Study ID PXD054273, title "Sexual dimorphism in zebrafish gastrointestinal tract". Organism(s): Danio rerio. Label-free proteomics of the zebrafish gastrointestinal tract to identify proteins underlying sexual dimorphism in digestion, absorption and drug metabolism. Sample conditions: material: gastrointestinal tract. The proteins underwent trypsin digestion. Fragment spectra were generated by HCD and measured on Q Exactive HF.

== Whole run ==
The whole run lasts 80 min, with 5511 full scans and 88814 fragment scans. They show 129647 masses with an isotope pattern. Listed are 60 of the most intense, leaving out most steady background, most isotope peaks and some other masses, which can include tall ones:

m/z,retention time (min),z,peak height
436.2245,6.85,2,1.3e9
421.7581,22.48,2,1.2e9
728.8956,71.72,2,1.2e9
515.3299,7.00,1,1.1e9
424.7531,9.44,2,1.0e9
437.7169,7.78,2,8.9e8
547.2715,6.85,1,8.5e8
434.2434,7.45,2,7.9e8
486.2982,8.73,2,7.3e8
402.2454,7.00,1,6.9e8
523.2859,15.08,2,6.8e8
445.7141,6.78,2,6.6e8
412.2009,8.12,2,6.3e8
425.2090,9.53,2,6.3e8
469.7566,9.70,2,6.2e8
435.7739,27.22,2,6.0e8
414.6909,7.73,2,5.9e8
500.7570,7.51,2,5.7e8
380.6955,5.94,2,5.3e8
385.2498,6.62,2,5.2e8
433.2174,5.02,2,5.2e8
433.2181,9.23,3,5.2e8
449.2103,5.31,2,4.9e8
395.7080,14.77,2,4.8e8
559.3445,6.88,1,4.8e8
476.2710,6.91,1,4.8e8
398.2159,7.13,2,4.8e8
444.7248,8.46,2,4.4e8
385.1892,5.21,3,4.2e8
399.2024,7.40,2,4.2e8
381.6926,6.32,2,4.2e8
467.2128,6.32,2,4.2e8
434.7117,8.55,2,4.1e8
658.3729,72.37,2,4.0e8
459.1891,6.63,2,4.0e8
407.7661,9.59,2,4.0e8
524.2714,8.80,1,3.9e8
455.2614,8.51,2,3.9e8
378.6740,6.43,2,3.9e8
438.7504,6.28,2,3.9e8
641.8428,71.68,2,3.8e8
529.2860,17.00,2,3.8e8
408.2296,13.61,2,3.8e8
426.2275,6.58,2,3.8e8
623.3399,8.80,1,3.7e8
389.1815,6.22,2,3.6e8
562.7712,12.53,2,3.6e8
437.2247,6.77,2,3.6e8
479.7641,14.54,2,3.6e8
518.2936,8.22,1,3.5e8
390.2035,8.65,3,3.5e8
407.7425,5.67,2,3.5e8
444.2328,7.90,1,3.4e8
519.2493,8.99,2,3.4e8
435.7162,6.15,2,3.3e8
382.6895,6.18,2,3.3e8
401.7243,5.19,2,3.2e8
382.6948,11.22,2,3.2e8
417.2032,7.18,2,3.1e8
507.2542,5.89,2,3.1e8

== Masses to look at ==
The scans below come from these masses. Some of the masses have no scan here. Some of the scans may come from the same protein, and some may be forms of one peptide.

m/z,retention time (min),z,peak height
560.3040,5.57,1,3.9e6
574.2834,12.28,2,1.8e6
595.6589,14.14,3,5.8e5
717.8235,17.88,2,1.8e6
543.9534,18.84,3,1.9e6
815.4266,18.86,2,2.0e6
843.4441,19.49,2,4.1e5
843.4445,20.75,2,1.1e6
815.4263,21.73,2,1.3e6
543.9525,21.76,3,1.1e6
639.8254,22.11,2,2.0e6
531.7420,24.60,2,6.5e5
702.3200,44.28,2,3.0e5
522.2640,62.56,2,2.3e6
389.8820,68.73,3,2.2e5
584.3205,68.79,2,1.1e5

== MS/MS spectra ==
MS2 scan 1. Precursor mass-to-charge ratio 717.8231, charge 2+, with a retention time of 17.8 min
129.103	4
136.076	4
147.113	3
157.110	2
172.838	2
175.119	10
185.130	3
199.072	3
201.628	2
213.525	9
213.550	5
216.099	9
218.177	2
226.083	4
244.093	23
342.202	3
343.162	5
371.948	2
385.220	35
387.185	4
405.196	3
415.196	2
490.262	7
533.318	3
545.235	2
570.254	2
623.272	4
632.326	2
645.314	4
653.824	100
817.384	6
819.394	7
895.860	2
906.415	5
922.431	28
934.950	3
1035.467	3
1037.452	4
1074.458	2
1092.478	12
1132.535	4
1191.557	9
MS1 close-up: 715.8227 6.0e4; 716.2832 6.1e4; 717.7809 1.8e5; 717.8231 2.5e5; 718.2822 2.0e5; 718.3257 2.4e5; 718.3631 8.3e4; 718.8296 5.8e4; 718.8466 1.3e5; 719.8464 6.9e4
Candidate sequences: {"NEVGESPVW[Dioxidation]EEK": "90%"}
Annotation: 129.10 [y1-H2O]; 147.11 [y1]; 216.10 [a2]; 226.08 [b2-H2O]; 244.09 [b2]; 343.16 [b3]; 387.19 [y3-H2O]; 405.20 [y3]; 415.20 [internal PVW[Dioxidation]]; 623.27 [y4]; 819.39 [y6]; 906.42 [y7]; 1035.47 [y8]; 1074.46 [y9-H2O]; 1092.48 [y9]; 1191.56 [y10]

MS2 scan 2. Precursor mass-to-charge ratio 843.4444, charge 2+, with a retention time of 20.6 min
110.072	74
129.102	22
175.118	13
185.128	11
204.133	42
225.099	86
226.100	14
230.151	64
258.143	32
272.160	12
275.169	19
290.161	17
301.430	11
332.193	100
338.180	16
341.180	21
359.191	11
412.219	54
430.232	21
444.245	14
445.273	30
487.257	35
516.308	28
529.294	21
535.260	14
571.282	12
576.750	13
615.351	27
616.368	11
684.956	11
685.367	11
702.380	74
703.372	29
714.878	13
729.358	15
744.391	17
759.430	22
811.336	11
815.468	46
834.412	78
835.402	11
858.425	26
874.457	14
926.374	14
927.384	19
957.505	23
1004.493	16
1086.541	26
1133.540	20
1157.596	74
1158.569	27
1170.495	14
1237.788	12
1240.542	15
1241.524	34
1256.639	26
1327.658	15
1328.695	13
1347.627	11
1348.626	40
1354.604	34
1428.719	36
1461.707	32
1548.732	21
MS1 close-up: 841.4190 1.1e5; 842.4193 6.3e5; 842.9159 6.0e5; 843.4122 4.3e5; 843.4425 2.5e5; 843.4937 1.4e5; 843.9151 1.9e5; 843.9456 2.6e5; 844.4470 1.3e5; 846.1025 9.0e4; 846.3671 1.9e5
Candidate sequences: {"[Carbamidomethyl]-SITAVAEVNEKPNTR": "45%"}
Annotation: 175.12 [y1]; 230.15 [a2]; 258.14 [b2]; 272.16 [internal TAV]; 341.18 [b3-H2O]; 359.19 [b3]; 412.22 [b4-H2O]; 430.23 [b4]; 487.26 [y4]; 529.29 [b5]; 535.26 [y9-NH3 2+]; 615.35 [y5]; 714.88 [y13 2+]; 744.39 [y6]; 858.43 [y7]; 957.51 [y8]; 1086.54 [y9]; 1157.60 [y10]; 1256.64 [y11]; 1428.72 [y13]

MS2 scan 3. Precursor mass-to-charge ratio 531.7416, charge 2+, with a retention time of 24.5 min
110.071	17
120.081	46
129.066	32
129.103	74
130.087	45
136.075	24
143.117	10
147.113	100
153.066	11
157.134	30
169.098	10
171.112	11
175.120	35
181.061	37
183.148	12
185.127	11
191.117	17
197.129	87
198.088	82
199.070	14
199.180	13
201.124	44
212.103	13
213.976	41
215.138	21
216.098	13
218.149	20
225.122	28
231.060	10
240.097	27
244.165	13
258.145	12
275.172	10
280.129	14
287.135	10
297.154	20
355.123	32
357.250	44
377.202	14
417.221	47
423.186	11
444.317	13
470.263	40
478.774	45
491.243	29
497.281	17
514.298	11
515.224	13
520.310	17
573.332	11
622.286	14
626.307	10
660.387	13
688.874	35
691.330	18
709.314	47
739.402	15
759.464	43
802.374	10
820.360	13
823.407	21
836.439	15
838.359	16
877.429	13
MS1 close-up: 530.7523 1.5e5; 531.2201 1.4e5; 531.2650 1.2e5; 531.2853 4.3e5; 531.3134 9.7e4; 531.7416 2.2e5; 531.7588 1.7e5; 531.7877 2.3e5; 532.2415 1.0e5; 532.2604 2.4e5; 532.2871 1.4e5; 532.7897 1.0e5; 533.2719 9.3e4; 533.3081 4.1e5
Candidate sequences: {"[Gln->pyro-Glu]-QIESMNTEK": "99%"}
Annotation: 129.10 [y1-H2O]; 130.09 [y1-NH3]; 147.11 [y1]; 197.13 [a2]; 225.12 [b2]; 258.15 [y2-H2O]; 377.20 [y3]; 423.19 [b4-H2O]; 491.24 [y4]; 622.29 [y5]; 709.31 [y6]; 820.36 [y7-H2O]; 838.36 [y7]

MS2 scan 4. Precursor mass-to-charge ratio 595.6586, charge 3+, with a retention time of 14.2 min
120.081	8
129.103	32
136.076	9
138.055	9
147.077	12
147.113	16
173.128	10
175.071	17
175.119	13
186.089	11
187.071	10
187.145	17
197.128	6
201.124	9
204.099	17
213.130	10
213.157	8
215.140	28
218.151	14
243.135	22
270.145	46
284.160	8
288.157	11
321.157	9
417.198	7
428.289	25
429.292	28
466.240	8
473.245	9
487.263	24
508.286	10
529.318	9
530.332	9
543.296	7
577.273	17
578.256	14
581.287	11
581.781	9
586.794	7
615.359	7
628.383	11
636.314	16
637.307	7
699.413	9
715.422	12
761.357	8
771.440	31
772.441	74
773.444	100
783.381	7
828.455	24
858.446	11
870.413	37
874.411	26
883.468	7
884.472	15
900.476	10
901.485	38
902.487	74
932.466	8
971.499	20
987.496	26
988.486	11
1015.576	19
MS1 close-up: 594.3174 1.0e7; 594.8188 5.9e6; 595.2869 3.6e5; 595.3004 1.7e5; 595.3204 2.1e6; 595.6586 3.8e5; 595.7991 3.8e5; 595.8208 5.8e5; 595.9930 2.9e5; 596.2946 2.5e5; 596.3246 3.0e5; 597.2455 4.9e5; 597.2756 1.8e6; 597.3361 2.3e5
Candidate sequences: {"RSITAVAEVNEKPNTR": "90%"}
Annotation: 175.12 [y1]; 487.26 [y4]; 529.32 [b5]; 615.36 [y5]; 628.38 [b6]; 699.41 [b7]; 828.46 [b8]; 858.45 [y7]

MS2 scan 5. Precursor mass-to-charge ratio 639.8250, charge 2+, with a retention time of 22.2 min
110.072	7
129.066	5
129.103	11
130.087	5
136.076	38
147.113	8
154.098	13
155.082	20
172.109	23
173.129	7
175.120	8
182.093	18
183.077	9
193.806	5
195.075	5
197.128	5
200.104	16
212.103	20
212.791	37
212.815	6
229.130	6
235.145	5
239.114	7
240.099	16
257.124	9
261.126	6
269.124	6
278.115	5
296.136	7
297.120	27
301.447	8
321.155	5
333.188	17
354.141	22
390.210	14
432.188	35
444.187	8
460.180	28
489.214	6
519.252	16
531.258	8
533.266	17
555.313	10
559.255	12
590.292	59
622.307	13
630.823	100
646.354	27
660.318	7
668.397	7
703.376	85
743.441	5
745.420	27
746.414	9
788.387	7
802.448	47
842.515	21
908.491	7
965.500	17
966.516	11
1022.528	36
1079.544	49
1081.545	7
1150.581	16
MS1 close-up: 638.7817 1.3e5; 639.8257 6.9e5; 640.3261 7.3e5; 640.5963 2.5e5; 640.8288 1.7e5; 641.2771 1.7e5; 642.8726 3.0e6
Candidate sequences: {"QAGGYVIAE[Carbamidomethyl]GTR": "65%"}
Annotation: 129.07 [internal AG]; 136.08 [immonium Y]; 172.11 [a2]; 175.12 [y1]; 182.09 [b2-H2O]; 183.08 [b2-NH3]; 200.10 [b2]; 229.13 [a3]; 239.11 [b3-H2O]; 240.10 [b3-NH3]; 257.12 [b3]; 278.12 [internal GGY]; 296.14 [b4-H2O]; 297.12 [b4-NH3]; 333.19 [y3]; 460.18 [b5-NH3]; 519.25 [y4]; 559.26 [b6-NH3]; 590.29 [y5]; 630.82 [precursor-H2O 2+]; 703.38 [y6]; 802.45 [y7]; 965.50 [y8]; 1022.53 [y9]; 1079.54 [y10]; 1150.58 [y11]

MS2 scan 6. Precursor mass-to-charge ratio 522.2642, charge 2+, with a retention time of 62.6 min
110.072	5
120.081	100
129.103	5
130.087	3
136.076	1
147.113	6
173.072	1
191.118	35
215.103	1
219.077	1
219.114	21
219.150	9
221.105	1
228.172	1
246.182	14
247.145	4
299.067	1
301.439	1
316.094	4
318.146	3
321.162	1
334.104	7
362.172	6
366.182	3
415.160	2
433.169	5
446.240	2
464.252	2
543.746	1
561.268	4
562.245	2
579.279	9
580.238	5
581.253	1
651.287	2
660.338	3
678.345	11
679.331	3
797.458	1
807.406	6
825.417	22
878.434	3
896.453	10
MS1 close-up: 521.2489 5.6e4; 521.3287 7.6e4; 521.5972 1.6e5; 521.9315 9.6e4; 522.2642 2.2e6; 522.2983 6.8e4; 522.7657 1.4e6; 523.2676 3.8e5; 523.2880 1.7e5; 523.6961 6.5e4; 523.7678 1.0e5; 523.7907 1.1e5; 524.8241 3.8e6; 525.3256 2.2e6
Candidate sequences: {"FAFVDW[Dioxidation]VK": "90%"}
Annotation: 120.08 [immonium F]; 129.10 [y1-H2O]; 130.09 [y1-NH3]; 147.11 [y1]; 191.12 [a2]; 215.10 [internal VD]; 219.11 [b2]; 219.15 [internal FV-CO]; 228.17 [y2-H2O]; 246.18 [y2]; 247.15 [internal FV]; 318.15 [internal W[Dioxidation]V]; 334.10 [internal DW[Dioxidation]]; 362.17 [internal FVD]; 366.18 [b3]; 446.24 [y3-H2O]; 464.25 [y3]; 561.27 [y4-H2O]; 579.28 [y4]; 580.24 [internal FVDW[Dioxidation]]; 660.34 [y5-H2O]; 678.35 [y5]; 807.41 [y6-H2O]; 825.42 [y6]; 896.45 [y7]

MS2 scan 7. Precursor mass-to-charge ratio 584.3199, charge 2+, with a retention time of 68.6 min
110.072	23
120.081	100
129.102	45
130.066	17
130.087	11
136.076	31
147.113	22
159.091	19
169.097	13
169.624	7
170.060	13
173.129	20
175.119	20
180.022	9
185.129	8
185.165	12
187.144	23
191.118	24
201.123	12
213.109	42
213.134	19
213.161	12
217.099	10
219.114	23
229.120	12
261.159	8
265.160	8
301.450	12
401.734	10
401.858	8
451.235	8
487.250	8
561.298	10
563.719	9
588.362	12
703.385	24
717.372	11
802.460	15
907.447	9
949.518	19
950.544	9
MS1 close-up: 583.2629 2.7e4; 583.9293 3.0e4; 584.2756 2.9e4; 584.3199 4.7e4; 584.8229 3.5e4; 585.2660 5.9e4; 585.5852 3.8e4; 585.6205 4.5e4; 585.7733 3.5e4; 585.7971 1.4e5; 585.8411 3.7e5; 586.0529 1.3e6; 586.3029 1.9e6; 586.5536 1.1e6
Relative to scan 6, the neutral mass is about 124.11 Da heavier. The peaks in common include scan 6's b2. Moved by the same mass: scan 6's y3 to 588.36 (y4 here), y4 to 703.39 (y5 here), y5 to 802.46 (y6 here), y6 to 949.52 (y7 here).
Candidate sequences: {"FAFVDWVKR": "85%"}
Annotation: 120.08 [immonium F]; 159.09 [immonium W]; 175.12 [y1]; 191.12 [a2]; 219.11 [b2]; 401.73 [y6 2+]; 588.36 [y4]; 703.39 [y5]; 802.46 [y6]; 949.52 [y7]

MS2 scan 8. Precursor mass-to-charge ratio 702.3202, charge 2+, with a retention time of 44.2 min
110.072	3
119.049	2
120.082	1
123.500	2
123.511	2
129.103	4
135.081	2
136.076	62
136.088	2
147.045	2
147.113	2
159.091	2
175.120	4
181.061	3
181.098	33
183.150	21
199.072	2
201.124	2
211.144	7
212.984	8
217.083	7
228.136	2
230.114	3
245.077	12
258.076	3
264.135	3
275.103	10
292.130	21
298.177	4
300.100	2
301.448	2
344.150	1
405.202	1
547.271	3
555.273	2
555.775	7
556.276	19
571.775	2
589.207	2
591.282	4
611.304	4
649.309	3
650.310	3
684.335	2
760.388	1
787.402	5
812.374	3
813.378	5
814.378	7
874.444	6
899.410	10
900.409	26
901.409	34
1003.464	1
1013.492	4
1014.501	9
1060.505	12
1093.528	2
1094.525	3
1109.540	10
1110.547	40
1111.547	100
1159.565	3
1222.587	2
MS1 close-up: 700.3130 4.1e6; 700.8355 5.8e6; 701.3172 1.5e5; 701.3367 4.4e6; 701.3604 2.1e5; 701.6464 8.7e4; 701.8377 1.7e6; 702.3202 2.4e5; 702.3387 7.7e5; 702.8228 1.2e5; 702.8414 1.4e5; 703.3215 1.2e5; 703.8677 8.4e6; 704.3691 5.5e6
Candidate sequences: {"N[Deamidated]EVGESPVWEEK": "90%"}
Annotation: 129.10 [y1-H2O]; 147.11 [y1]; 159.09 [immonium W]; 217.08 [a2]; 245.08 [b2]; 344.15 [b3]; 405.20 [y3]; 571.78 [y10-NH3 2+]; 591.28 [y4]; 787.40 [y6]; 813.38 [b8]; 874.44 [y7]; 1003.46 [y8]; 1060.51 [y9]; 1159.57 [y10]

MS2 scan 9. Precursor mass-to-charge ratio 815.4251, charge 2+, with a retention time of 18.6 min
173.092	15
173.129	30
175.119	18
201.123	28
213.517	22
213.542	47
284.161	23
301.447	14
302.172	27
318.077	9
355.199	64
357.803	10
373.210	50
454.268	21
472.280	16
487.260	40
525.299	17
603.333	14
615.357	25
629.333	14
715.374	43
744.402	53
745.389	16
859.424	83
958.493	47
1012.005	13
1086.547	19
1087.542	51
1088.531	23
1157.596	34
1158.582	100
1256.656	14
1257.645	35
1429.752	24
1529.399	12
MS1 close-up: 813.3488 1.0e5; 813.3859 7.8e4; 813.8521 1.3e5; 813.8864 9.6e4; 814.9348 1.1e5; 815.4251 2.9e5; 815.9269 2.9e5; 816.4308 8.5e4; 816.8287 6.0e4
Compared with scan 4, the neutral mass is about 155.12 Da lighter. The peaks in common include scan 4's y1, y4 and y5.
Candidate sequences: {"SITAVAEVN[Deamidated]EKPNTR": "98%"}
Annotation: 173.09 [internal TA]; 173.13 [a2]; 175.12 [y1]; 201.12 [b2]; 284.16 [b3-H2O]; 302.17 [b3]; 355.20 [b4-H2O]; 373.21 [b4]; 454.27 [b5-H2O]; 472.28 [b5]; 487.26 [y4]; 525.30 [b6-H2O]; 615.36 [y5]; 629.33 [y11 2+]; 715.37 [y13 2+]; 744.40 [y6]; 859.42 [y7]; 958.49 [y8]; 1087.54 [y9]; 1158.58 [y10]; 1257.65 [y11]; 1429.75 [y13]

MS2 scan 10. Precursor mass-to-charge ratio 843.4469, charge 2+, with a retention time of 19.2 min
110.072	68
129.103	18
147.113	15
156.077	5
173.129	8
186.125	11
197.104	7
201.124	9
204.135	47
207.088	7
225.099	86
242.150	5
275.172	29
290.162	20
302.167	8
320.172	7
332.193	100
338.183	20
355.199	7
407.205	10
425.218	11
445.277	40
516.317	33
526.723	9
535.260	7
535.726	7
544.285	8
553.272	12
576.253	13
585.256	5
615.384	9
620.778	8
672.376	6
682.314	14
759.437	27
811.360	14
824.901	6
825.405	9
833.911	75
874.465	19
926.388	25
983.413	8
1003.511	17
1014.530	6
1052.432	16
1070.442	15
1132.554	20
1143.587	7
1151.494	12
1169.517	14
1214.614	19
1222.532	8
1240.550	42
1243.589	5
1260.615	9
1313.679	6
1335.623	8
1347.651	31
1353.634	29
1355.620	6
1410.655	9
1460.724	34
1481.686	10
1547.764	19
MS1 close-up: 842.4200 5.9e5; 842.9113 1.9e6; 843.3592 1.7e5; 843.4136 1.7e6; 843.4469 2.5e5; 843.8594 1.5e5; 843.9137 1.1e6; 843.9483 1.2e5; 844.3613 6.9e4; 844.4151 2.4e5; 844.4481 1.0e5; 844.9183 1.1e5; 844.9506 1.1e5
Candidate sequences: no confident match

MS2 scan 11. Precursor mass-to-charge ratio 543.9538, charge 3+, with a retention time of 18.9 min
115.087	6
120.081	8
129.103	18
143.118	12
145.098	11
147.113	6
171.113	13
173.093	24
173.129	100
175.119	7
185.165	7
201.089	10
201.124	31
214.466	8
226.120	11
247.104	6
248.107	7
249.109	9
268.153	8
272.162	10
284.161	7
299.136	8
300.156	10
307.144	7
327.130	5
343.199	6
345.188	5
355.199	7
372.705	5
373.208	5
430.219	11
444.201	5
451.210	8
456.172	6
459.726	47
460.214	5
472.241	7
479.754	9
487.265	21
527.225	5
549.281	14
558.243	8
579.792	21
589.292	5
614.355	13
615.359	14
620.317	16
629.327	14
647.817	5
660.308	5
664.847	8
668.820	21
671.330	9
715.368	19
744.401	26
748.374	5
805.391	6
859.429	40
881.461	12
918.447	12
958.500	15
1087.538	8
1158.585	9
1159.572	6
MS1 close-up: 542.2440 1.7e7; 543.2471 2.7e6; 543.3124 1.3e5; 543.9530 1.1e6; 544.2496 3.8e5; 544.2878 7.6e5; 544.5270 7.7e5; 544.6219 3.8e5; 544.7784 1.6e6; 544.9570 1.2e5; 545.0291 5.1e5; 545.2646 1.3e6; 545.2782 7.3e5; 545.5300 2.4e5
Same neutral mass as scan 9, at another charge and at about the same time. Shared peaks include that scan's y5, y6, y7, y8, y9, y10, y11 2+ and y13 2+.
Candidate sequences: {"SITAVAEVN[Deamidated]EKPNTR": "99%"}
Annotation: 143.12 [internal AV-CO]; 145.10 [internal TA-CO]; 171.11 [internal AV]; 173.09 [internal TA]; 173.13 [a2]; 175.12 [y1]; 201.09 [internal AE]; 201.12 [b2]; 272.16 [internal TAV]; 284.16 [b3-H2O]; 300.16 [internal VAE]; 343.20 [internal TAVA]; 355.20 [b4-H2O]; 372.71 [y6 2+]; 373.21 [b4]; 430.22 [y7 2+]; 472.24 [internal VN[Deamidated]EK]; 479.75 [y8 2+]; 487.27 [y4]; 579.79 [y10 2+]; 615.36 [y5]; 620.32 [y11-H2O 2+]; 629.33 [y11 2+]; 664.85 [y12 2+]; 715.37 [y13 2+]; 744.40 [y6]; 859.43 [y7]; 958.50 [y8]; 1087.54 [y9]; 1158.59 [y10]

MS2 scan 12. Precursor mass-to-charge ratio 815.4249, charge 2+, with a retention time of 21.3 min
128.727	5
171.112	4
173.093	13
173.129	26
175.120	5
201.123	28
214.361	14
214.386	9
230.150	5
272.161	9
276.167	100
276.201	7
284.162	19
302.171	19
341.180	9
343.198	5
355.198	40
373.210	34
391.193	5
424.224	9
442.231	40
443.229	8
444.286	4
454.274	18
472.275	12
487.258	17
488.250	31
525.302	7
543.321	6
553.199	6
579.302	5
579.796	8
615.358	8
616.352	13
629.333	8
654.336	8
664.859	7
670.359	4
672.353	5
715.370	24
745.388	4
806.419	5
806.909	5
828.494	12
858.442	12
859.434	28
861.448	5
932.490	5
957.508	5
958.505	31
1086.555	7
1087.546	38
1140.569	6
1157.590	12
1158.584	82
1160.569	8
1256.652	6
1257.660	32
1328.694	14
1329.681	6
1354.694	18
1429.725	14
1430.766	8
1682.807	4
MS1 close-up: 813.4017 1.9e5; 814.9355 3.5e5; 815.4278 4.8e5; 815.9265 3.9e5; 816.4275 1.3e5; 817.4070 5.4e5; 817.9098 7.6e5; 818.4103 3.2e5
Same precursor as scan 9, but 3 min later. A modification may sit on another residue here, which would move the fragments between the two sites. Recurring here: that scan's y7, y8, y9, y10, y11, y11 2+, y13 and y13 2+.
Candidate sequences: {"SITAVAEVNEKPN[Deamidated]TR": "99%"}
Annotation: 171.11 [internal AV]; 173.09 [internal TA]; 173.13 [a2]; 175.12 [y1]; 201.12 [b2]; 272.16 [internal TAV]; 276.17 [y2]; 284.16 [b3-H2O]; 302.17 [b3]; 343.20 [internal TAVA]; 355.20 [b4-H2O]; 373.21 [b4]; 391.19 [y3]; 442.23 [internal KPN[Deamidated]T]; 444.29 [a5]; 454.27 [b5-H2O]; 472.28 [b5]; 488.25 [y4]; 525.30 [b6-H2O]; 543.32 [b6]; 579.80 [y10 2+]; 616.35 [y5]; 629.33 [y11 2+]; 654.34 [b7-H2O]; 664.86 [y12 2+]; 672.35 [b7]; 715.37 [y13 2+]; 745.39 [y6]; 806.42 [precursor-H2O 2+]; 806.91 [precursor-NH3 2+]; 859.43 [y7]; 958.51 [y8]; 1087.55 [y9]; 1140.57 [y10-H2O]; 1158.58 [y10]; 1257.66 [y11]; 1328.69 [y12]; 1354.69 [b13]; 1429.73 [y13]

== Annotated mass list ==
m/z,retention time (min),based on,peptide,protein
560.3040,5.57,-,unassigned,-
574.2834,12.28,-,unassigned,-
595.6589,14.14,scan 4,RSITAVAEVNEKPNTR,rgn
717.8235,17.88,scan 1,NEVGESPVW[Dioxidation]EEK,rgn
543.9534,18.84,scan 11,SITAVAEVN[Deamidated]EKPNTR,rgn
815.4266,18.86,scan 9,SITAVAEVN[Deamidated]EKPNTR,rgn
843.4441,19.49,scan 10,unassigned,-
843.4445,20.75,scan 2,[Carbamidomethyl]-SITAVAEVNEKPNTR (only a guess),"rgn, if the peptide is right"
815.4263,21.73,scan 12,SITAVAEVNEKPN[Deamidated]TR,rgn
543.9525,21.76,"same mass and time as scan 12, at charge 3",SITAVAEVNEKPN[Deamidated]TR,rgn
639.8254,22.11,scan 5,QAGGYVIAE[Carbamidomethyl]GTR (uncertain),"rgn, if the peptide is right"
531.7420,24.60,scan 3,[Gln->pyro-Glu]-QIESMNTEK,rgn
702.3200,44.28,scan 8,N[Deamidated]EVGESPVWEEK,rgn
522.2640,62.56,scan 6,FAFVDW[Dioxidation]VK,rgn
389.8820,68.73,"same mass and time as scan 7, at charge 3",FAFVDWVKR,rgn
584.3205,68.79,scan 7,FAFVDWVKR,rgn

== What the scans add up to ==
- Scans 1, 3, 4, 6, 7, 8, 9, 11 and 12: 6 peptides of Regucalcin (rgn, Q6TLF6). These scans cover residues 14-25, 48-56 and 77-100 of its 295 residues. Scans 2 and 5 may belong here too.